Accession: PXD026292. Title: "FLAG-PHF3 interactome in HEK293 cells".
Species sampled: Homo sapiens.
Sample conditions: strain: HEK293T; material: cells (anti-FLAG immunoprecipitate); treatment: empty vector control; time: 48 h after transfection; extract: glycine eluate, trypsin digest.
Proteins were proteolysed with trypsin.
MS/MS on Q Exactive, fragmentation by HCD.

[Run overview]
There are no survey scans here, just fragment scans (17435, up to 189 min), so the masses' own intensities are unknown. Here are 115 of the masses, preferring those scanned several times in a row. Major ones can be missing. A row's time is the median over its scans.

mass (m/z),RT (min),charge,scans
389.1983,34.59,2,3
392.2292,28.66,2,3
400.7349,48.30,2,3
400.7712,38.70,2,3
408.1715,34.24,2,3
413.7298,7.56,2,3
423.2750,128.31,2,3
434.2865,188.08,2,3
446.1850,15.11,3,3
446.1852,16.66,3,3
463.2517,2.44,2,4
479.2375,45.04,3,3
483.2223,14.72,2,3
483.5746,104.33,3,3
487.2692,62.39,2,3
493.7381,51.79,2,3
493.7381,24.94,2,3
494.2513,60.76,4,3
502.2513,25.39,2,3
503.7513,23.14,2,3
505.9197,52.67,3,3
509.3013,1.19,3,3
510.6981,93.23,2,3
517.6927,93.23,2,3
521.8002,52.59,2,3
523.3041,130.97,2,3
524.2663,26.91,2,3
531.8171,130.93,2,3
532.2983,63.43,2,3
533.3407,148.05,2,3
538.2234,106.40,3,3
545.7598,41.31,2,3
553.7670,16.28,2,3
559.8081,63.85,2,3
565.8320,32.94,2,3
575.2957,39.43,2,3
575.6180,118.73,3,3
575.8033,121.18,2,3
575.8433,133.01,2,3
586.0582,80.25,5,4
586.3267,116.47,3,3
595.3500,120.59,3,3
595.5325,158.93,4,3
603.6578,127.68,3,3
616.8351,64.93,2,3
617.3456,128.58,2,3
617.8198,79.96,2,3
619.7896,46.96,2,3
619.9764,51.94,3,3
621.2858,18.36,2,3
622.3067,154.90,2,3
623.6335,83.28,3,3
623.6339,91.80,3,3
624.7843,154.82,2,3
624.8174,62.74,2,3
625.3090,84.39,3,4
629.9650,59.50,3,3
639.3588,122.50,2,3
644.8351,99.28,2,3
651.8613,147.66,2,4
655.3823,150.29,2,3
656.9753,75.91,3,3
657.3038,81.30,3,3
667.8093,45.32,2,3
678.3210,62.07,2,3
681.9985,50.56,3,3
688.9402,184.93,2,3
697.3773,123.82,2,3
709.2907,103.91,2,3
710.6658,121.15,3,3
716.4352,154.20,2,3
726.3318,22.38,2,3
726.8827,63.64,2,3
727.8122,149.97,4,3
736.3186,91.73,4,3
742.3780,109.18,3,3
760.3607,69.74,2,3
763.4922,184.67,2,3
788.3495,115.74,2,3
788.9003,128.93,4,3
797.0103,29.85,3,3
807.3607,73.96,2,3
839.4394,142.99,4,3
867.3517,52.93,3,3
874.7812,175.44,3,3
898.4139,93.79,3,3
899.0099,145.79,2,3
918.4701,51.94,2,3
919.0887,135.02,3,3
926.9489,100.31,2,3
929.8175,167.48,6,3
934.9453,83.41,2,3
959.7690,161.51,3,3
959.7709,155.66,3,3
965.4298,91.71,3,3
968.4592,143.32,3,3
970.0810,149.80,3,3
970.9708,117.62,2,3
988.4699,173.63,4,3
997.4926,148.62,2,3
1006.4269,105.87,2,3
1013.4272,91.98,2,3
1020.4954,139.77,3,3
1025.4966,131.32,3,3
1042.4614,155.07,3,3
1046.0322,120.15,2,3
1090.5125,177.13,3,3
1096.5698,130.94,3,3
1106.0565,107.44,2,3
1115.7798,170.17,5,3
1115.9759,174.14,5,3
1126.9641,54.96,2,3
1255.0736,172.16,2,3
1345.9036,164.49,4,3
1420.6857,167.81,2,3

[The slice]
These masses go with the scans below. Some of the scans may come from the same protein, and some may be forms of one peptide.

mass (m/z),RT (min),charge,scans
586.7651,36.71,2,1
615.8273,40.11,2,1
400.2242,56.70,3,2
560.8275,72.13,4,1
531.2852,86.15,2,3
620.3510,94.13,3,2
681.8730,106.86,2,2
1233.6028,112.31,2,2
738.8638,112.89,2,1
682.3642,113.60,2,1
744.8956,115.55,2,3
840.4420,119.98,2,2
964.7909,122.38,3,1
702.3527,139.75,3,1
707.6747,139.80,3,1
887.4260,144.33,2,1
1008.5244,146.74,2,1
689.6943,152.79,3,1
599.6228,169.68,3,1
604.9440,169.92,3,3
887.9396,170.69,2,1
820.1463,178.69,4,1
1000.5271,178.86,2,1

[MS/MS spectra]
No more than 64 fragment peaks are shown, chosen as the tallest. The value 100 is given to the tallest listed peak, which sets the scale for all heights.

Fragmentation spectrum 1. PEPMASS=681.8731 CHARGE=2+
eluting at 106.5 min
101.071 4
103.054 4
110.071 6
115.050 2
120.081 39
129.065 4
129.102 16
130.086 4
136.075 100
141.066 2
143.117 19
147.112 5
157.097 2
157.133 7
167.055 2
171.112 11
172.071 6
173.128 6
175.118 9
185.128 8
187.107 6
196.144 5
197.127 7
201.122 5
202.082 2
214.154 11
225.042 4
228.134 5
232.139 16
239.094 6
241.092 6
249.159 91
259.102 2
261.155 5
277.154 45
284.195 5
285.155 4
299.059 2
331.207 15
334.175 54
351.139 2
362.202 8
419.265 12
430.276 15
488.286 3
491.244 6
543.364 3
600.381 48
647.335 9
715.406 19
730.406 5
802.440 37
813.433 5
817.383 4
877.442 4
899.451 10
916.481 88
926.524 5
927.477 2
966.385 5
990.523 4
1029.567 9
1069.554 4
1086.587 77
Peak identities: 175.12: y(1) +R; 232.14: y(2) +G; 331.21: y(3) +V; 430.28: y(4) +V; 543.36: y(5) +L; 600.38: y(6) +G; 715.41: y(7) +D; 802.44: y(8) +S; 916.48: y(9) +N; 1029.57: y(10) +I; 1086.59: y(11) +G; 277.15: b(2) +YL; 334.18: b(3) +G; 899.45: y(9)-NH3; 1069.55: y(11)-NH3; 249.16: a(2); 129.10: int(VG-CO); 143.12: int(LG-CO); 157.10: int(VG); 171.11: int(LG); 202.08: int(NS); 228.13: int(IN); 284.20: int(LGI); 285.16: int(GIN); 136.08: immonium Y
Assignment: YLGINSDGLVVGR [99%]
From: Protein FRG1 (FRG1, Q14331)

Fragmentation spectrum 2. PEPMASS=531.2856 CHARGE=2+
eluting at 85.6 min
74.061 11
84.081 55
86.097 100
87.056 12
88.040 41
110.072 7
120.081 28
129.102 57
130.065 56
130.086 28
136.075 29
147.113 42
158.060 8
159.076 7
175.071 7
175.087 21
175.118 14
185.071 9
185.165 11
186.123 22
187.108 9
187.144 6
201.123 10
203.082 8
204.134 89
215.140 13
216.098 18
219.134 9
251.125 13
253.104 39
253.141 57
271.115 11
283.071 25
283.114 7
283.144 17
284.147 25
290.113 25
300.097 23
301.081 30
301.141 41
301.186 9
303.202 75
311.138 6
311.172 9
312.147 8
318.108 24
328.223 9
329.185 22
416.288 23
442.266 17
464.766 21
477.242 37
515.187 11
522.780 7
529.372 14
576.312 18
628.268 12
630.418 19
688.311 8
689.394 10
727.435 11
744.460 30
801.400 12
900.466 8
Peak identities: 147.11: y(1) +K; 204.13: y(2) +G; 303.20: y(3) +V; 416.29: y(4) +I; 529.37: y(5) +L; 630.42: y(6) +T; 744.46: y(7) +N; 318.11: b(2) +DW[Oxidation]; 129.10: y(1)-H2O; 130.09: y(1)-NH3; 186.12: y(2)-H2O; 187.11: y(2)-NH3; 727.44: y(7)-NH3; 464.77: y(8)-H2O 2+; 300.10: b(2)-H2O; 515.19: b(4)-H2O; 628.27: b(5)-H2O; 88.04: a(1); 290.11: a(2); 187.14: int(TL-CO); 215.14: int(TL); 216.10: int(NT); 328.22: int(TLI); 442.27: int(NTLI); 74.06: immonium T; 84.08: immonium K-NH3; 86.10: immonium L/I; 87.06: immonium N
Assignment: DW[Oxidation]NTLIVGK [75%]
From: Protein arginine N-methyltransferase 5 (PRMT5, O14744), if the peptide is right

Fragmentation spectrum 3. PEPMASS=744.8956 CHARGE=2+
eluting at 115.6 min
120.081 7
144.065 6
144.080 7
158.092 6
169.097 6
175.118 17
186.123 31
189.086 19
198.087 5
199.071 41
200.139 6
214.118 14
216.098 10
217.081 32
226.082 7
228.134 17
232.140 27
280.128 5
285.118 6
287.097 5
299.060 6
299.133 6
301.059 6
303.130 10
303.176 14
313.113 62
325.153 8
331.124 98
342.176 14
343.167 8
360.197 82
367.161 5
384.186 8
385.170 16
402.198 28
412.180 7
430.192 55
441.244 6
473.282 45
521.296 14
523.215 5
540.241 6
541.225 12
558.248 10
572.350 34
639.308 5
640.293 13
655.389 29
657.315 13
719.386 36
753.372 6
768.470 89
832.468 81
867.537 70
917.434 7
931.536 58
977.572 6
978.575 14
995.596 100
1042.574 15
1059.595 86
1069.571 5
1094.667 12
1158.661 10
Peak identities: 175.12: y(1) +R; 232.14: y(2) +G; 303.18: y(3) +A; 360.20: y(4) +G; 473.28: y(5) +L; 572.35: y(6) +V; 719.39: y(7) +M[Oxidation]; 832.47: y(8) +L; 931.54: y(9) +V; 1059.60: y(10) +Q; 1158.66: y(11) +V; 217.08: b(2) +DT; 331.12: b(3) +N; 430.19: b(4) +V; 558.25: b(5) +Q; 657.32: b(6) +V; 917.43: b(8) +LM[Oxidation]; 158.09: y(1)-NH3; 655.39: y(7)-CH4SO; 768.47: y(8)-CH4SO; 867.54: y(9)-CH4SO; 995.60: y(10)-CH4SO; 1042.57: y(10)-NH3; 1094.67: y(11)-CH4SO; 199.07: b(2)-H2O; 313.11: b(3)-H2O; 412.18: b(4)-H2O; 540.24: b(5)-H2O; 541.23: b(5)-NH3; 639.31: b(6)-H2O; 640.29: b(6)-NH3; 753.37: b(7)-NH3; 189.09: a(2); 303.13: a(3); 402.20: a(4); 186.12: int(NV-CO); 198.09: int(TN-H2O); 200.14: int(VQ-CO); 214.12: int(NV); 216.10: int(TN); 228.13: int(VQ); 342.18: int(NVQ); 441.24: int(NVQV)
Assignment: DTNVQVLM[Oxidation]VLGAGR [99%]
From: Protein arginine N-methyltransferase 5 (PRMT5, O14744)

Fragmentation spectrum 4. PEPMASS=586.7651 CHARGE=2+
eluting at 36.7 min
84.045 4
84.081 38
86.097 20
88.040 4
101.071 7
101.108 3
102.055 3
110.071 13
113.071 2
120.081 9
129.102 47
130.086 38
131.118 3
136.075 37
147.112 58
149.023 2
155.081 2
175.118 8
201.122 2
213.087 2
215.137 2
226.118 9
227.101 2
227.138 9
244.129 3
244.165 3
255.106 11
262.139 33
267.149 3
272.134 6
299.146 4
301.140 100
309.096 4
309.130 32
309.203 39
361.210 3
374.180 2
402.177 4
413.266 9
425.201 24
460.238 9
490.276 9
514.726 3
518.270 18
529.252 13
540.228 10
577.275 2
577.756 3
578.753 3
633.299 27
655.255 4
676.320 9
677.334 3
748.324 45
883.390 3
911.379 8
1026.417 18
Peak identities: 147.11: y(1) +K; 262.14: y(2) +D; 425.20: y(3) +Y; 540.23: y(4) +D; 655.26: y(5) +N[Deamidated]; 529.25: y(8) 2+ +RFV; 272.13: b(2) +DR; 518.27: b(4) +FV; 633.30: b(5) +N[Deamidated]; 748.32: b(6) +D; 911.38: b(7) +Y; 1026.42: b(8) +D; 129.10: y(1)-H2O; 130.09: y(1)-NH3; 244.13: y(2)-H2O; 255.11: b(2)-NH3; 402.18: b(3)-NH3; 88.04: a(1); 490.28: a(4); 883.39: a(7); 577.76: precursor-H2O 2+; 84.08: immonium K-NH3; 101.11: immonium K; 120.08: immonium F; 136.08: immonium Y
Assignment: DRFVN[Deamidated]DYDK [99%]
From: Reticulocalbin-2 (RCN2, Q14257)

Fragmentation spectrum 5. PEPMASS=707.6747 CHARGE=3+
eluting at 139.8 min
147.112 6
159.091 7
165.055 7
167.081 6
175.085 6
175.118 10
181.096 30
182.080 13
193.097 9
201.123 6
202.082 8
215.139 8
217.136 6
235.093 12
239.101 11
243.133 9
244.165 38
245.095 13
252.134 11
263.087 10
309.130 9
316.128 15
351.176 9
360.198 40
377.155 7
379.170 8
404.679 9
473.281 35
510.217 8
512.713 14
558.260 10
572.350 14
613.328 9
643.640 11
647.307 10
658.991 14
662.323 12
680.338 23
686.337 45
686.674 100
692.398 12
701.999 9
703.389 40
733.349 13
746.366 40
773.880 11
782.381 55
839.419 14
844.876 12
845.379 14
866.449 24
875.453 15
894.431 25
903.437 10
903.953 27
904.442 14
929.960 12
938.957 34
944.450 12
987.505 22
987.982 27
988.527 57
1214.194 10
Peak identities: -
Assignment: no confident match

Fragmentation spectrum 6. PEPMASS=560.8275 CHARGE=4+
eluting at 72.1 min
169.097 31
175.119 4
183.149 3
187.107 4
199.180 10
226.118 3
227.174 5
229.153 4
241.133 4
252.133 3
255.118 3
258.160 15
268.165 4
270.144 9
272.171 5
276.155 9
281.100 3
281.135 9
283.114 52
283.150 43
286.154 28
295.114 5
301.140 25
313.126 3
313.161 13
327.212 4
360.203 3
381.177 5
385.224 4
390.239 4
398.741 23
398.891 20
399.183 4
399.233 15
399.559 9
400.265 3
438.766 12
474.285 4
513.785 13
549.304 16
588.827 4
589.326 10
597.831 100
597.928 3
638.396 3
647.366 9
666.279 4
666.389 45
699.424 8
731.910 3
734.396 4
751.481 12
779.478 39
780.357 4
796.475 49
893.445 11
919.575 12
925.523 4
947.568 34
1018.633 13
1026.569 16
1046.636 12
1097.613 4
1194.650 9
Peak identities: 175.12: y(1) +R; 272.17: y(2) +P; 400.27: y(3) +K; 699.42: y(6) +GNK; 796.48: y(7) +P; 398.74: y(7) 2+; 925.52: y(8) +E; 1026.57: y(9) +T; 513.79: y(9) 2+; 1097.61: y(10) +A; 549.30: y(10) 2+; 1194.65: y(11) +P; 597.83: y(11) 2+; 398.89: y(11) 3+; 647.37: y(12) 2+ +V; 327.21: b(3) +GLR; 666.39: b(6) +PLE; 779.48: b(7) +L; 390.24: b(7) 2+; 438.77: b(8) 2+ +P; 947.57: b(9) +A; 474.29: b(9) 2+; 1046.64: b(10) +V; 588.83: y(11)-H2O 2+; 589.33: y(11)-NH3 2+; 638.40: a(6); 751.48: a(7); 919.58: a(9); 1018.63: a(10); 169.10: int(PA); 252.13: int(PAT-H2O); 268.17: int(PAV); 270.14: int(PAT); 399.18: int(PATE)
Assignment: GLRPLELPAVPATEPGNKKPR [99%]
From: Spindlin interactor and repressor of chromatin-binding protein (SPINDOC, Q9BUA3)

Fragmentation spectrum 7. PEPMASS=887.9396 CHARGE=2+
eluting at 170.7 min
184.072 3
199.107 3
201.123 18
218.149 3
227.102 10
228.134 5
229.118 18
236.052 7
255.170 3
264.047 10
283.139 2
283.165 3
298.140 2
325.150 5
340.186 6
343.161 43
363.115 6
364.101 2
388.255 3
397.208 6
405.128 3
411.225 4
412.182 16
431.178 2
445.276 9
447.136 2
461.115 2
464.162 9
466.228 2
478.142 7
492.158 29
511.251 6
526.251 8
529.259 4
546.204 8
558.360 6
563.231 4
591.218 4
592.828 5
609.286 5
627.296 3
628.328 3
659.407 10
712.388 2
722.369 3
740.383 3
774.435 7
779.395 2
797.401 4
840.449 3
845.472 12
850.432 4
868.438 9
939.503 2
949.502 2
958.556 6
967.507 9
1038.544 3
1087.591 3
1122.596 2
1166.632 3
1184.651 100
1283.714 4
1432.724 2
Peak identities: 218.15: y(2) +AK; 388.26: y(4) +AV; 445.28: y(5) +G; 558.36: y(6) +L; 659.41: y(7) +T; 774.44: y(8) +D; 845.47: y(9) +A; 958.56: y(10) +I; 1087.59: y(11) +E; 1184.65: y(12) +P; 592.83: y(12) 2+; 1283.71: y(13) +V; 1432.72: y(14) +C[Methylthio]; 229.12: b(2) +DL; 343.16: b(3) +N; 492.16: b(4) +C[Methylthio]; 1166.63: y(12)-H2O; 325.15: b(3)-H2O; 201.12: a(2); 464.16: a(4); 199.11: int(PE-CO); 227.10: int(PE); 228.13: int(LN); 236.05: int(NC[Methylthio]-CO); 264.05: int(NC[Methylthio]); 340.19: int(PEI); 363.12: int(NC[Methylthio]V); 411.23: int(PEIA); 526.25: int(PEIAD); 627.30: int(PEIADT)
Assignment: DLNC[Methylthio]VPEIADTLGAVAK [99%]
From: Protein arginine N-methyltransferase 5 (PRMT5, O14744)

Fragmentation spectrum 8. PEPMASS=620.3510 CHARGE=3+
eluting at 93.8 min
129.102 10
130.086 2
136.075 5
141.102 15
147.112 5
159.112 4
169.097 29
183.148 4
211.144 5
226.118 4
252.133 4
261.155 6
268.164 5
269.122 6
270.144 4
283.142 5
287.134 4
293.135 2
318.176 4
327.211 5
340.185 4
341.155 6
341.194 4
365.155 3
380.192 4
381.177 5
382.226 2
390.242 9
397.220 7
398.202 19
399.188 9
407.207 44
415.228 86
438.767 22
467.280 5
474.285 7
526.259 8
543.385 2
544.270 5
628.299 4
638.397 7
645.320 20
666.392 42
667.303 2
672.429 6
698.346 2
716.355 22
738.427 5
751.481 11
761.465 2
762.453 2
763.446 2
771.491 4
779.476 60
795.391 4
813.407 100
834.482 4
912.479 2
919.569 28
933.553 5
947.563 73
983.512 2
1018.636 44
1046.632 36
Against scan 6, this peptide measures about 381.25 Da lighter. Shared peaks include that scan's b(3), b(6), b(7), b(7) 2+, b(8) 2+, b(9), b(9) 2+ and b(10). Shifted by that mass: scan 6's y(6) to 318.18 (y(3) here), y(7) to 415.23 (y(4) here), y(8) to 544.27 (y(5) here), y(9) to 645.32 (y(6) here), y(10) to 716.36 (y(7) here).
Peak identities: 147.11: y(1) +K; 261.16: y(2) +N; 318.18: y(3) +G; 415.23: y(4) +P; 544.27: y(5) +E; 645.32: y(6) +T; 716.36: y(7) +A; 813.41: y(8) +P; 407.21: y(8) 2+; 912.48: y(9) +V; 983.51: y(10) +A; 327.21: b(3) +GLR; 666.39: b(6) +PLE; 779.48: b(7) +L; 390.24: b(7) 2+; 438.77: b(8) 2+ +P; 947.56: b(9) +A; 474.29: b(9) 2+; 1046.63: b(10) +V; 129.10: y(1)-H2O; 130.09: y(1)-NH3; 397.22: y(4)-H2O; 398.20: y(4)-NH3; 526.26: y(5)-H2O; 698.35: y(7)-H2O; 795.39: y(8)-H2O; 761.47: b(7)-H2O; 762.45: b(7)-NH3; 638.40: a(6); 751.48: a(7); 919.57: a(9); 1018.64: a(10); 141.10: int(PA-CO); 169.10: int(PA); 183.15: int(PL-CO); 211.14: int(PL); 252.13: int(PAT-H2O); 268.16: int(PAV); 269.12: int(PGN); 270.14: int(PAT); 340.19: int(PLE); 399.19: int(PATE)
Assignment: GLRPLELPAVPATEPGNK [99%]
From: Spindlin interactor and repressor of chromatin-binding protein (SPINDOC, Q9BUA3)

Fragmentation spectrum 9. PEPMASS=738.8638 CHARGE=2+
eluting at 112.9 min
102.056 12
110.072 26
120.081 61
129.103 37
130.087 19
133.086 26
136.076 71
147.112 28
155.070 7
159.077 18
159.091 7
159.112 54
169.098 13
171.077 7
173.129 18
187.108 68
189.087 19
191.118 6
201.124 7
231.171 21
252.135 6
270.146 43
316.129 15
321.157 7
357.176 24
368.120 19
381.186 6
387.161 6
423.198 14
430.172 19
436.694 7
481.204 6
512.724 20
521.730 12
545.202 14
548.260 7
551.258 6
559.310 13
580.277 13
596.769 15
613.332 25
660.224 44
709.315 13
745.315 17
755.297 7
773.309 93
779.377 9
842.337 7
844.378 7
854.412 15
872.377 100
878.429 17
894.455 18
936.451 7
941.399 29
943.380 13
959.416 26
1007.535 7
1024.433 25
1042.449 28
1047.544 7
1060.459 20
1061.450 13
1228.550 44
Peak identities: 231.17: y(2) +VL; 1047.54: y(10); 430.17: b(3) +YEH; 545.20: b(4) +D; 660.22: b(5) +D; 773.31: b(6) +I; 387.16: b(6) 2+; 872.38: b(7) +V; 436.69: b(7) 2+; 959.42: b(8) +S; 1060.46: b(9) +T; 580.28: b(10) 2+ +V; 755.30: b(6)-H2O; 941.40: b(8)-H2O; 1042.45: b(9)-H2O; 521.73: b(9)-H2O 2+; 1228.55: b(11)-H2O; 745.32: a(6); 844.38: a(7); 159.11: int(VS-CO); 169.10: int(VS-H2O); 171.08: int(ST-H2O); 173.13: int(TV-CO); 187.11: int(VS); 189.09: int(ST); 201.12: int(TV); 368.12: int(HDD); 481.20: int(HDDI); 102.06: immonium E; 110.07: immonium H; 136.08: immonium Y
Assignment: YEHDDIVSTVSVL [99%]
From: Methylosome protein WDR77 (WDR77, Q9BQA1)

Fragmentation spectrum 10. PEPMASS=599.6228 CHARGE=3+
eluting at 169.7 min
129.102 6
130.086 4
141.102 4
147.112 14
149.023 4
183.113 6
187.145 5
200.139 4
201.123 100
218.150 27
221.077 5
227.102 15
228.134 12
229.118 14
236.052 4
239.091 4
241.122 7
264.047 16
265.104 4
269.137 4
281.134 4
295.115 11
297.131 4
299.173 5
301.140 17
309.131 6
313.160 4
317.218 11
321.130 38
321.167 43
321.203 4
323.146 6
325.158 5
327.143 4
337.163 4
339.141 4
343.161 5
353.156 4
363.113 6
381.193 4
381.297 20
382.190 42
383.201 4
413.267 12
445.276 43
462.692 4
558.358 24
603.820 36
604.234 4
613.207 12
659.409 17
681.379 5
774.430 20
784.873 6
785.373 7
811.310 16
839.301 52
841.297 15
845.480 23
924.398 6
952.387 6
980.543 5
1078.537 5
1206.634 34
Against scan 7, the neutral mass is about 21.98 Da heavier. Shared peaks include scan 7's b(2), b(3), y(2), y(5), y(6), y(7), y(8) and y(9). Moved by the same mass, divided by the ion's charge: scan 7's y(12) to 1206.63, y(12) 2+ to 603.82.
Peak identities: 147.11: y(1) +K; 218.15: y(2) +A; 317.22: y(3) +V; 445.28: y(5) +GA; 558.36: y(6) +L; 659.41: y(7) +T; 774.43: y(8) +D; 845.48: y(9) +A; 1206.63: y(12) +PE[Cation:Na]I; 603.82: y(12) 2+; 784.87: y(15) 2+ +NC[Methylthio]V; 229.12: b(2) +DL; 343.16: b(3) +N; 839.30: b(7); 952.39: b(8) +I; 129.10: y(1)-H2O; 130.09: y(1)-NH3; 200.14: y(2)-H2O; 321.20: y(7)-H2O 2+; 201.12: a(2); 811.31: a(7); 924.40: a(8); 228.13: int(LN); 236.05: int(NC[Methylthio]-CO); 264.05: int(NC[Methylthio]); 299.17: int(GAVA); 363.11: int(NC[Methylthio]V); 785.37: y(15) 2+ M+1
Assignment: DLNC[Methylthio]VPEIADTLGAVAK, carrying a sodium ion in place of a proton (+21.982 Da) at an undetermined site [90%]
From: Protein arginine N-methyltransferase 5 (PRMT5, O14744)

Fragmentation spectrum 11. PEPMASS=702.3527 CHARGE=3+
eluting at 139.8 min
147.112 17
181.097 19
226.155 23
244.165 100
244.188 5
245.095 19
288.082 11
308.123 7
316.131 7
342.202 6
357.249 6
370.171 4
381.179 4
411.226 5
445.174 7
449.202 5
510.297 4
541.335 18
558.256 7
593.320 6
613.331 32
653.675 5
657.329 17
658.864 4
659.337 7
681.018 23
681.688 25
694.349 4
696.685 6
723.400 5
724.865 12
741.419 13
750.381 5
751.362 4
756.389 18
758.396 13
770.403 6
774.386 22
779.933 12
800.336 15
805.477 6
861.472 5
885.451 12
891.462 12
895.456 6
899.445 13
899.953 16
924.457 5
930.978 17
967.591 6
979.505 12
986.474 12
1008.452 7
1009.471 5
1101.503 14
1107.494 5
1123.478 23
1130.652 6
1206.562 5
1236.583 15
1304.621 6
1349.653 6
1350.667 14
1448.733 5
Peak identities: 147.11: y(1) +K; 244.17: y(2) +P; 357.25: y(3) +L; 541.34: y(5) +PS; 770.40: y(7) +DN; 899.45: y(8) +E; 986.47: y(9) +S; 1123.48: y(10) +D[Cation:Na]; 1236.58: y(11) +L; 1349.65: y(12) +L; 1448.73: y(13) +V; 724.87: y(13) 2+; 895.46: y(16) 2+ +EIV; 930.98: y(17) 2+ +A; 979.51: y(18) 2+ +P; 245.10: b(2) +M[Oxidation]P; 316.13: b(3) +A; 445.17: b(4) +E; 558.26: b(5) +I; 657.33: b(6) +V; 756.39: b(7) +V; 226.16: y(2)-H2O; 181.10: b(2)-CH4SO; 381.18: b(4)-CH4SO; 805.48: b(8)-CH4SO; 681.02: precursor-CH4SO 3+; 342.20: int(EIV)
Assignment: M[Oxidation]PAEIVVLLDSEDNPSLPK with a sodium ion in place of a proton (+21.982 Da) (unlocalised) [90%]
From: Spindlin interactor and repressor of chromatin-binding protein (SPINDOC, Q9BUA3)

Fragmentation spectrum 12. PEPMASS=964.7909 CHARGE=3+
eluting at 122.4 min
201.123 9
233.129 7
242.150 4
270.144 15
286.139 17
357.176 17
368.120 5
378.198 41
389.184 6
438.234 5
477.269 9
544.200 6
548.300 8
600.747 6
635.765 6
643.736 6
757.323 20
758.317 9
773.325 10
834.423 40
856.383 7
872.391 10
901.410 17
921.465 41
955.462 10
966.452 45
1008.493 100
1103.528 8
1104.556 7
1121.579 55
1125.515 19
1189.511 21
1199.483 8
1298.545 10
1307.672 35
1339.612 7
Peak identities: 378.20: y(4); 477.27: y(5) +V; 548.30: y(6) +A; 834.42: y(9) +GTQ; 921.47: y(10) +S; 1008.49: y(11) +S; 1121.58: y(12) +L; 1307.67: y(14) +SV; 1104.56: y(12)-NH3; 201.12: int(TV); 368.12: int(HDD)
Assignment: FC[Methylthio]KYEHDDIVSTVSVLSSGTQAVSGSK selected as M+2 [90%]
From: Methylosome protein WDR77 (WDR77, Q9BQA1)

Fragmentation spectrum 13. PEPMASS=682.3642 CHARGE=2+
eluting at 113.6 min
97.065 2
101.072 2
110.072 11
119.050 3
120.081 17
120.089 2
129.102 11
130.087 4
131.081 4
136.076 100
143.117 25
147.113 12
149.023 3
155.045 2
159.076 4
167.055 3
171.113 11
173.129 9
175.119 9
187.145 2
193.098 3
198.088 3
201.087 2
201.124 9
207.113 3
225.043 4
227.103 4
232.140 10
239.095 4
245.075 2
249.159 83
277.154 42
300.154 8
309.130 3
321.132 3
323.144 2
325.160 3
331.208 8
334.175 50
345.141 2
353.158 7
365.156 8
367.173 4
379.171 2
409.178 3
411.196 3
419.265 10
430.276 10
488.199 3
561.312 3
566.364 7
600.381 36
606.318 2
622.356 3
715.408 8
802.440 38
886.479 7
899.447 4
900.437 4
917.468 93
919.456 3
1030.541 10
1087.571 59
Against scan 1, the neutral mass is about 0.98 Da heavier. Recurring here: that scan's b(3), y(1), y(2), y(3), y(4), y(6), y(7) and y(8). Moved by the same mass: scan 1's y(9) to 917.47, y(10) to 1030.54, y(11) to 1087.57.
Peak identities: 175.12: y(1) +R; 232.14: y(2) +G; 331.21: y(3) +V; 430.28: y(4) +V; 600.38: y(6) +GL; 715.41: y(7) +D; 802.44: y(8) +S; 917.47: y(9) +N[Deamidated]; 1030.54: y(10) +I; 1087.57: y(11) +G; 277.15: b(2) +YL; 334.18: b(3) +G; 900.44: y(9)-NH3; 249.16: a(2); 143.12: int(LG-CO); 171.11: int(LG); 136.08: immonium Y
Assignment: YLGIN[Deamidated]SDGLVVGR [99%]
From: Protein FRG1 (FRG1, Q14331)

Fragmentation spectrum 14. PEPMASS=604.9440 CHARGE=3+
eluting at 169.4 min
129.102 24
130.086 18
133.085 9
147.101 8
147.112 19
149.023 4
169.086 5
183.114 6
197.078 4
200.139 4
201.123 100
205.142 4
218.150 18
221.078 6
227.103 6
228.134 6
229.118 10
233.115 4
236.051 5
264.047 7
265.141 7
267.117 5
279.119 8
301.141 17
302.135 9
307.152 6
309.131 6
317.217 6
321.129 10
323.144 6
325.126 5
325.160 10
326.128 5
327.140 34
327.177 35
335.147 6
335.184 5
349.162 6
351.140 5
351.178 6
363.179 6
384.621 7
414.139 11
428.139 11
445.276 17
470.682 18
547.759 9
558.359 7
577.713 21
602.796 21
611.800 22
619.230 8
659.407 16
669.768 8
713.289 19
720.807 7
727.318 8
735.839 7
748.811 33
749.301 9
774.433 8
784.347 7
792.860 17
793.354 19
Against scan 7, the neutral mass is about 37.95 Da heavier. The peaks in common include scan 7's b(2), y(2), y(5), y(6), y(7) and y(8). Shifted by that mass, divided by the ion's charge: that scan's y(12) 2+ to 611.80.
Peak identities: 147.11: y(1) +K; 218.15: y(2) +A; 317.22: y(3) +V; 445.28: y(5) +GA; 558.36: y(6) +L; 659.41: y(7) +T; 774.43: y(8) +D; 611.80: y(12) 2+; 735.84: y(14) 2+ +C[Methylthio]V; 792.86: y(15) 2+ +N; 229.12: b(2) +DL; 129.10: y(1)-H2O; 130.09: y(1)-NH3; 200.14: y(2)-H2O; 602.80: y(12)-H2O 2+; 727.32: y(14)-NH3 2+; 784.35: y(15)-NH3 2+; 201.12: a(2); 228.13: int(GAV)
Assignment: DLNC[Methylthio]VPEIADTLGAVAK + a calcium ion in place of two protons (+37.947 Da) (site open) [90%]
From: Protein arginine N-methyltransferase 5 (PRMT5, O14744)

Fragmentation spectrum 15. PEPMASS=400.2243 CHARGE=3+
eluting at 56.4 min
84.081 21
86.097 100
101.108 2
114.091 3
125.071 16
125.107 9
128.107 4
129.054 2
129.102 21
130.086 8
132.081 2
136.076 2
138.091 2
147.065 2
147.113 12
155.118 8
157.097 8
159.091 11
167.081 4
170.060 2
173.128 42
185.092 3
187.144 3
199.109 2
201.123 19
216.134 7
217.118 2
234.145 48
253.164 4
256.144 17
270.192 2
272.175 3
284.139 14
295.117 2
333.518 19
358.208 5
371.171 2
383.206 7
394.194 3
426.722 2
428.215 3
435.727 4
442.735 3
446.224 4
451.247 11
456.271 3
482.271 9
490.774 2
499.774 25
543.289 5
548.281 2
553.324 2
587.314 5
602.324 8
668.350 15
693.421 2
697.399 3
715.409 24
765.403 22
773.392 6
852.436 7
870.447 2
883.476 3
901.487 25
Peak identities: 147.11: y(1) +K; 234.15: y(2) +S; 446.22: y(4) +PD; 602.32: y(5) +R; 715.41: y(6) +I; 358.21: y(6) 2+; 901.49: y(7) +W; 451.25: y(7) 2+; 499.77: y(8) 2+ +P; 333.52: y(8) 3+; 543.29: y(9) 2+ +S; 201.12: b(2) +LS; 129.10: y(1)-H2O; 130.09: y(1)-NH3; 216.13: y(2)-H2O; 217.12: y(2)-NH3; 428.22: y(4)-H2O; 697.40: y(6)-H2O; 883.48: y(7)-H2O; 442.74: y(7)-NH3 2+; 490.77: y(8)-H2O 2+; 173.13: a(2); 157.10: int(SP-CO); 167.08: int(SP-H2O); 185.09: int(SP); 256.14: int(PW-CO); 270.19: int(IR); 284.14: int(PW); 371.17: int(SPW); 456.27: int(WIR); 482.27: int(IRPD); 553.32: int(PWIR); 765.40: int(PWIRPD); 84.08: immonium K-NH3; 86.10: immonium L/I; 101.11: immonium K; 159.09: immonium W
Assignment: LSPWIRPDSK [99%]
From: Protein arginine N-methyltransferase 5 (PRMT5, O14744)

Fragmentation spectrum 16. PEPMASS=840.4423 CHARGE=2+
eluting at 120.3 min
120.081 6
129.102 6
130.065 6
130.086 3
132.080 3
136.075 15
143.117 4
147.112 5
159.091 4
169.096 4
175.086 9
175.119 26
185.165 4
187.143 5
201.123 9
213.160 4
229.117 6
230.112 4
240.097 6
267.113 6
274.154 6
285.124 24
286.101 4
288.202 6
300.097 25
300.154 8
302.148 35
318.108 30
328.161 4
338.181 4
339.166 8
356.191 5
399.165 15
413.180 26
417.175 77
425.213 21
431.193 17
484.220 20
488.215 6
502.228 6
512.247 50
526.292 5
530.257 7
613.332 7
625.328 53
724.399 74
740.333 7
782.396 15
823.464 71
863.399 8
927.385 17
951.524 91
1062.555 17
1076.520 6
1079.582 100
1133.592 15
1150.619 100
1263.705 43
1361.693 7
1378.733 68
Peak identities: 175.12: y(1) +R; 338.18: y(2) +Y; 425.21: y(3) +S; 512.25: y(4) +S; 625.33: y(5) +L; 724.40: y(6) +V; 823.46: y(7) +V; 951.52: y(8) +Q; 1079.58: y(9) +Q; 1150.62: y(10) +A; 1263.71: y(11) +L; 1378.73: y(12) +D; 302.15: b(2) +VW[Oxidation]; 417.18: b(3) +D; 530.26: b(4) +L; 1062.56: y(9)-NH3; 1133.59: y(10)-NH3; 1361.69: y(12)-NH3; 782.40: y(13)-NH3 2+; 399.17: b(3)-H2O; 274.15: a(2); 185.17: int(VL-CO); 201.12: int(LS); 213.16: int(VL); 229.12: int(DL); 300.15: int(DLA); 318.11: int(W[Oxidation]D); 328.16: int(AQQ); 356.19: int(QQV); 431.19: int(W[Oxidation]DL); 502.23: int(W[Oxidation]DLA); 136.08: immonium Y; 159.09: immonium W
Assignment: VW[Oxidation]DLAQQVVLSSYR [75%]
From: Methylosome protein WDR77 (WDR77, Q9BQA1), if the peptide is right

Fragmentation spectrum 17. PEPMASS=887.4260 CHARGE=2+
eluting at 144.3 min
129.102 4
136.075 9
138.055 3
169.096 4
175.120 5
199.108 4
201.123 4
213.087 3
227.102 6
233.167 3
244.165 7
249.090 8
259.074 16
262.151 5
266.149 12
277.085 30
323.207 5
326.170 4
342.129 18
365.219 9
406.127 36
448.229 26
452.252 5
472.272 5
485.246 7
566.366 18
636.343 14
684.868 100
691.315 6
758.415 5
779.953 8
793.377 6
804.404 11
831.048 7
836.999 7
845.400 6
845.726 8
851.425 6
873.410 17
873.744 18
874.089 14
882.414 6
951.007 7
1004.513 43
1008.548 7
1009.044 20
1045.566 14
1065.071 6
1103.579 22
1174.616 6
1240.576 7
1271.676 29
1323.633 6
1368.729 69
Peak identities: 175.12: y(1) +R; 262.15: y(2) +S; 448.23: y(3) +W; 691.32: y(5) +QD; 804.40: y(6) +L; 1004.51: y(8) +SL; 1103.58: y(9) +V; 1174.62: y(10) +A; 1271.68: y(11) +P; 636.34: y(11) 2+; 1368.73: y(12) +P; 684.87: y(12) 2+; 277.09: b(2) +M[Oxidation]E; 406.13: b(3) +E; 213.09: b(2)-CH4SO; 259.07: b(2)-H2O; 342.13: b(3)-CH4SO; 793.38: b(8)-CH4SO; 249.09: a(2); 169.10: int(PA); 199.11: int(EP-CO); 201.12: int(SL); 227.10: int(EP); 266.15: int(PPA); 365.22: int(PPAV); 452.25: int(PPAVS)
Assignment: M[Oxidation]EEPPAVSLLQDWSR [99%]
From: Spindlin interactor and repressor of chromatin-binding protein (SPINDOC, Q9BUA3)

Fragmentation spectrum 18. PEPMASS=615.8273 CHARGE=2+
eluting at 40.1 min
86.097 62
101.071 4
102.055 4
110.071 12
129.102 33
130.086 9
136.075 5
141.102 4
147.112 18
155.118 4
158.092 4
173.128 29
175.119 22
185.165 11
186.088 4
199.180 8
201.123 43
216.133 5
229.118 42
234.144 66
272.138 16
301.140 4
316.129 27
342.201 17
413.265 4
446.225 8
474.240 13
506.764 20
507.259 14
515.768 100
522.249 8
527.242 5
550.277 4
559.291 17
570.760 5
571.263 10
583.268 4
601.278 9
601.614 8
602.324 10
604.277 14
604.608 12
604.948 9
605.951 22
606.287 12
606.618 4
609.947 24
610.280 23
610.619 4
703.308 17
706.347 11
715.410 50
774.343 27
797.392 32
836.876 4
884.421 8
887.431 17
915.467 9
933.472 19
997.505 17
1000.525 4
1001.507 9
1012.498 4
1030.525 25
Relative to scan 15, the neutral mass is about 31.99 Da heavier. Recurring here: that scan's b(2), y(1), y(2), y(4), y(5) and y(6). Moved by the same mass, divided by the ion's charge: scan 15's y(7) to 933.47, y(8) 2+ to 515.77, y(9) 2+ to 559.29.
Peak identities: 147.11: y(1) +K; 234.14: y(2) +S; 446.23: y(4) +PD; 602.32: y(5) +R; 715.41: y(6) +I; 933.47: y(7) +W[Dioxidation]; 1030.53: y(8) +P; 515.77: y(8) 2+; 559.29: y(9) 2+ +S; 201.12: b(2) +LS; 997.51: b(8); 129.10: y(1)-H2O; 130.09: y(1)-NH3; 216.13: y(2)-H2O; 915.47: y(7)-H2O; 506.76: y(8)-H2O 2+; 507.26: y(8)-NH3 2+; 550.28: y(9)-H2O 2+; 173.13: a(2); 316.13: int(PW[Dioxidation]); 797.39: int(PW[Dioxidation]IRPD); 86.10: immonium L/I
Assignment: LSPW[Dioxidation]IRPDSK [90%]
From: Protein arginine N-methyltransferase 5 (PRMT5, O14744)

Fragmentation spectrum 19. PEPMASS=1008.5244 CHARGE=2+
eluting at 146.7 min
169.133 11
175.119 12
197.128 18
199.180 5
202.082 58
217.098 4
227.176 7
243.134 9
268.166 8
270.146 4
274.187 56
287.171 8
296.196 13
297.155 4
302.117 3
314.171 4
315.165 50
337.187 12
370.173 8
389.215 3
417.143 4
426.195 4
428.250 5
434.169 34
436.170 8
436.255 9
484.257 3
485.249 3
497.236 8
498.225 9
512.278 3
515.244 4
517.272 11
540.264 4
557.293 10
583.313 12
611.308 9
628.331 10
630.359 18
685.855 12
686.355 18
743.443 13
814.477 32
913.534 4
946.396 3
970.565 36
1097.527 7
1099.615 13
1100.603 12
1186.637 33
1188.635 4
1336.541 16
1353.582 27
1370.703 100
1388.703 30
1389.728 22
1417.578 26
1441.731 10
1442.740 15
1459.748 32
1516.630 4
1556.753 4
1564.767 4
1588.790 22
Peak identities: 175.12: y(1) +R; 274.19: y(2) +V; 389.22: y(3) +D; 517.27: y(4) +Q; 630.36: y(5) +L; 743.44: y(6) +L; 814.48: y(7) +A; 913.53: y(8) +V; 970.57: y(9) +G; 1099.62: y(10) +E; 1186.64: y(11) +S; 1388.70: y(12) +W[Oxidation]; 1459.75: y(13) +A; 1588.79: y(14) +E; 202.08: b(2) +SN; 315.17: b(3) +I; 428.25: b(4) +L; 557.29: b(5) +E; 628.33: b(6) +A; 1370.70: y(12)-H2O; 685.86: y(12)-H2O 2+; 686.36: y(12)-NH3 2+; 1441.73: y(13)-H2O; 1442.74: y(13)-NH3; 297.16: b(3)-H2O; 540.26: b(5)-NH3; 611.31: b(6)-NH3; 287.17: a(3); 199.18: int(IL-CO); 227.18: int(IL); 243.13: int(LE); 314.17: int(LEA)
Assignment: SNILEAW[Oxidation]SEGVALLQDVR [90%]
From: Spindlin interactor and repressor of chromatin-binding protein (SPINDOC, Q9BUA3)

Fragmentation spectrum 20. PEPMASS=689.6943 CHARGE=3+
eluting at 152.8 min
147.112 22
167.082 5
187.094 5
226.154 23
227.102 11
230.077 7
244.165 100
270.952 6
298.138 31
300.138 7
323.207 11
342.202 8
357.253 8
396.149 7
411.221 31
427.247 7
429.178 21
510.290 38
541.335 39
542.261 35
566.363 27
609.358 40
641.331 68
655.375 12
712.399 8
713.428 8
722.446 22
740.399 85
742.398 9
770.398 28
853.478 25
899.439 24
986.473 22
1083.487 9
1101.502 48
Relative to scan 11, this peptide measures about 37.98 Da lighter. Shared peaks include that scan's y(1), y(2), y(3), y(5), y(7), y(8) and y(9).
Peak identities: 147.11: y(1) +K; 244.17: y(2) +P; 357.25: y(3) +L; 541.34: y(5) +PS; 655.38: y(6) +N; 770.40: y(7) +D; 899.44: y(8) +E; 986.47: y(9) +S; 1101.50: y(10) +D; 300.14: b(3) +MPA; 429.18: b(4) +E; 542.26: b(5) +I; 641.33: b(6) +V; 740.40: b(7) +V; 853.48: b(8) +L; 226.15: y(2)-H2O; 1083.49: y(10)-H2O; 712.40: a(7); 230.08: int(DN); 298.14: int(PAE); 342.20: int(EIV); 411.22: int(PAEI); 510.29: int(PAEIV); 609.36: int(PAEIVV)
Assignment: MPAEIVVLLDSEDNPSLPK [99%]
From: Spindlin interactor and repressor of chromatin-binding protein (SPINDOC, Q9BUA3)

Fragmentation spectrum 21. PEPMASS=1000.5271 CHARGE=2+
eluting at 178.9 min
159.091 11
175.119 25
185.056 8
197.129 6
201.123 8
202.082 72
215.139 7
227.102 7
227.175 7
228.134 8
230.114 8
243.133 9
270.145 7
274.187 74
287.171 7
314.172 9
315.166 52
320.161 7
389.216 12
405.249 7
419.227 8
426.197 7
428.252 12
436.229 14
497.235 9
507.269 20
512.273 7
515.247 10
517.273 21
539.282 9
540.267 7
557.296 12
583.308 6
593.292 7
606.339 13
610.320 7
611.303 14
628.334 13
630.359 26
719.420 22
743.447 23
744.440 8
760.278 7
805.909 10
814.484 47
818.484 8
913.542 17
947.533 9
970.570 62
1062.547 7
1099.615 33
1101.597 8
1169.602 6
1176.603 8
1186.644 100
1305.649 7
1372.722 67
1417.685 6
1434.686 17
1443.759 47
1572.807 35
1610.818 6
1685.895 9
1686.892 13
Relative to scan 19, this peptide measures about 15.99 Da lighter. Shared peaks include scan 19's y(4), y(5), y(6), y(7), y(8), y(9), y(10) and y(11). Moved by the same mass: scan 19's y(12) to 1372.72, y(13) to 1443.76, y(14) to 1572.81.
Peak identities: 175.12: y(1) +R; 274.19: y(2) +V; 389.22: y(3) +D; 517.27: y(4) +Q; 630.36: y(5) +L; 743.45: y(6) +L; 814.48: y(7) +A; 913.54: y(8) +V; 970.57: y(9) +G; 1099.62: y(10) +E; 1186.64: y(11) +S; 1372.72: y(12) +W; 1443.76: y(13) +A; 1572.81: y(14) +E; 1685.90: y(15) +L; 202.08: b(2) +SN; 315.17: b(3) +I; 428.25: b(4) +L; 557.30: b(5) +E; 628.33: b(6) +A; 1169.60: y(11)-NH3; 185.06: b(2)-NH3; 539.28: b(5)-H2O; 540.27: b(5)-NH3; 610.32: b(6)-H2O; 611.30: b(6)-NH3; 287.17: a(3); 215.14: int(LE-CO); 227.18: int(IL); 228.13: int(NI); 243.13: int(LE); 314.17: int(LEA); 159.09: immonium W; 1686.89: y(15) M+1
Assignment: SNILEAWSEGVALLQDVR [99%]
From: Spindlin interactor and repressor of chromatin-binding protein (SPINDOC, Q9BUA3)

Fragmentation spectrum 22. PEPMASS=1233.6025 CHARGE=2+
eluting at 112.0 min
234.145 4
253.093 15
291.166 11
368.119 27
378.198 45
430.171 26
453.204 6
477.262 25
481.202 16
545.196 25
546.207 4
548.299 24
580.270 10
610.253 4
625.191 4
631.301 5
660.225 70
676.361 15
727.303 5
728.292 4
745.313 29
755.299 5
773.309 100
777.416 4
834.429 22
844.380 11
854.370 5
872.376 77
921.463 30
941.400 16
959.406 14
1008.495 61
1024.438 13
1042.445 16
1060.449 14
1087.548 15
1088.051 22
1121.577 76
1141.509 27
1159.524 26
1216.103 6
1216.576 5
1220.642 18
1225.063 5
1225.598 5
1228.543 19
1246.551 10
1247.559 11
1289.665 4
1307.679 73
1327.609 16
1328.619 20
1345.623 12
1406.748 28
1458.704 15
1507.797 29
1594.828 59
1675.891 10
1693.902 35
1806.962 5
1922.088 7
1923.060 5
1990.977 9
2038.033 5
Relative to scan 9, this peptide measures about 989.48 Da heavier. Shared peaks include that scan's b(3), b(4), b(5), b(6), b(7), b(8) and b(9). Shifted by that mass: that scan's y(2) to 1220.64 (y(13) here).
Peak identities: 234.15: y(2) +SK; 291.17: y(3) +G; 378.20: y(4) +S; 477.26: y(5) +V; 548.30: y(6) +A; 676.36: y(7) +Q; 777.42: y(8) +T; 834.43: y(9) +G; 921.46: y(10) +S; 1008.50: y(11) +S; 1121.58: y(12) +L; 1220.64: y(13) +V; 1307.68: y(14) +S; 1406.75: y(15) +V; 1507.80: y(16) +T; 1594.83: y(17) +S; 1693.90: y(18) +V; 1806.96: y(19) +I; 1087.55: y(22) 2+ +HDD; 430.17: b(3) +YEH; 545.20: b(4) +D; 660.23: b(5) +D; 773.31: b(6) +I; 872.38: b(7) +V; 959.41: b(8) +S; 1060.45: b(9) +T; 1159.52: b(10) +V; 1246.55: b(11) +S; 1345.62: b(12) +V; 1458.70: b(13) +L; 1289.67: y(14)-H2O; 1675.89: y(18)-H2O; 755.30: b(6)-H2O; 854.37: b(7)-H2O; 941.40: b(8)-H2O; 1042.45: b(9)-H2O; 1141.51: b(10)-H2O; 1228.54: b(11)-H2O; 1327.61: b(12)-H2O; 745.31: a(6); 844.38: a(7); 253.09: int(HD); 368.12: int(HDD); 481.20: int(HDDI); 1088.05: y(22) 2+ M+1; 1247.56: b(11) M+1; 1328.62: b(12)-H2O M+1
Assignment: YEHDDIVSTVSVLSSGTQAVSGSK [99%]
From: Methylosome protein WDR77 (WDR77, Q9BQA1)

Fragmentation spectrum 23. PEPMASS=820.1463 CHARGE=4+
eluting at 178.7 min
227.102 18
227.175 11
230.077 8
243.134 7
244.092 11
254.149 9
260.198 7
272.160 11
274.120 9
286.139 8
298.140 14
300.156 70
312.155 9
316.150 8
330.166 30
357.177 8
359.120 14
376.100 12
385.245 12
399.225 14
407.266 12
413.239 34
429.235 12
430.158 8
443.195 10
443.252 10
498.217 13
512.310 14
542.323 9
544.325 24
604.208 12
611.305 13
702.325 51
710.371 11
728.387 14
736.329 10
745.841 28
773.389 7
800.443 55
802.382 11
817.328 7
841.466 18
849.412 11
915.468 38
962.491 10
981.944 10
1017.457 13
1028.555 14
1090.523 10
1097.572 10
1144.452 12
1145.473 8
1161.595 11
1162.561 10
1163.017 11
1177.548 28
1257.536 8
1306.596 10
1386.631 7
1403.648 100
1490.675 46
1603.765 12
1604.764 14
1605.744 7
Peak identities: 260.20: y(2) +LK; 407.27: y(3) +F; 544.33: y(4) +H; 800.44: y(7) +GAQ; 915.47: y(8) +D; 1028.56: y(9) +L; 1177.55: y(10) +C[Methylthio]; 1306.60: y(11) +E; 1403.65: y(12) +P; 702.33: y(12) 2+; 1490.68: y(13) +S; 745.84: y(13) 2+; 1603.77: y(14) +L; 802.38: y(14) 2+; 300.16: b(3) +ADI; 413.24: b(4) +I; 512.31: b(5) +V; 728.39: b(7) +SE; 841.47: b(8) +L; 1386.63: y(12)-NH3; 710.37: b(7)-H2O; 272.16: a(3); 385.25: a(4); 227.10: int(PE); 227.18: int(II); 230.08: int(DN); 243.13: int(EL); 244.09: int(NE); 286.14: int(LDG); 298.14: int(VSE-H2O); 312.16: int(SEL-H2O); 316.15: int(VSE); 330.17: int(SEL); 357.18: int(NEL); 359.12: int(DNE); 376.10: int(PEC[Methylthio]); 429.24: int(IVSE); 430.16: int(ADNE); 443.25: int(SELL); 604.21: int(PEC[Methylthio]LD); 1604.76: y(14) M+1
Assignment: ADIIVSELLGSFADNELSPEC[Methylthio]LDGAQHFLK [99%]
From: Protein arginine N-methyltransferase 5 (PRMT5, O14744)

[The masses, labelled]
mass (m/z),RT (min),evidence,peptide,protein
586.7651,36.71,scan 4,DRFVN[Deamidated]DYDK,RCN2
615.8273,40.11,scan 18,LSPW[Dioxidation]IRPDSK,PRMT5
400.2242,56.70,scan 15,LSPWIRPDSK,PRMT5
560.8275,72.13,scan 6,GLRPLELPAVPATEPGNKKPR,SPINDOC
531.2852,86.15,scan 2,DW[Oxidation]NTLIVGK (uncertain),"PRMT5, if the peptide is right"
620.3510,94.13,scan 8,GLRPLELPAVPATEPGNK,SPINDOC
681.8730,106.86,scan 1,YLGINSDGLVVGR,FRG1
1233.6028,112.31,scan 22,YEHDDIVSTVSVLSSGTQAVSGSK,WDR77
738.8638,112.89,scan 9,YEHDDIVSTVSVL,WDR77
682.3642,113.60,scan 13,YLGIN[Deamidated]SDGLVVGR,FRG1
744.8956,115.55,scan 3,DTNVQVLM[Oxidation]VLGAGR,PRMT5
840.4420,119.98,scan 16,VW[Oxidation]DLAQQVVLSSYR (uncertain),"WDR77, if the peptide is right"
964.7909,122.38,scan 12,FC[Methylthio]KYEHDDIVSTVSVLSSGTQAVSGSK selected as M+2,WDR77
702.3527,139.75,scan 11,M[Oxidation]PAEIVVLLDSEDNPSLPK with a sodium ion in place of a proton (+21.982 Da); the site is not settled,SPINDOC
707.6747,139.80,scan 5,unknown,-
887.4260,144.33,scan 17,M[Oxidation]EEPPAVSLLQDWSR,SPINDOC
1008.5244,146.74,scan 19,SNILEAW[Oxidation]SEGVALLQDVR,SPINDOC
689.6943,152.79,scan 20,MPAEIVVLLDSEDNPSLPK,SPINDOC
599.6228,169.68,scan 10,DLNC[Methylthio]VPEIADTLGAVAK + a sodium ion in place of a proton (+21.982 Da) (site open),PRMT5
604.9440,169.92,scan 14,DLNC[Methylthio]VPEIADTLGAVAK with a calcium ion in place of two protons (+37.947 Da) (unlocalised),PRMT5
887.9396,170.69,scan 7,DLNC[Methylthio]VPEIADTLGAVAK,PRMT5
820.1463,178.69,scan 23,ADIIVSELLGSFADNELSPEC[Methylthio]LDGAQHFLK,PRMT5
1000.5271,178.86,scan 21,SNILEAWSEGVALLQDVR,SPINDOC

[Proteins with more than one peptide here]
- Scans 3, 7, 10, 14, 15, 18 and 23: 4 peptides of Protein arginine N-methyltransferase 5 (PRMT5, O14744). These scans cover residues 19-35, 86-95, 355-368 and 429-458 of its 637 residues. Scan 2 may belong here too.
- Scans 6, 8, 11, 17, 19, 20 and 21: 5 peptides of Spindlin interactor and repressor of chromatin-binding protein (SPINDOC, Q9BUA3). These scans cover residues 126-143, 171-189, 195-215 and 330-344 of its 381 residues.
- Scans 9, 12 and 22: 3 peptides of Methylosome protein WDR77 (WDR77, Q9BQA1). These scans cover residues 119-145 of its 342 residues. Scan 16 may belong here too.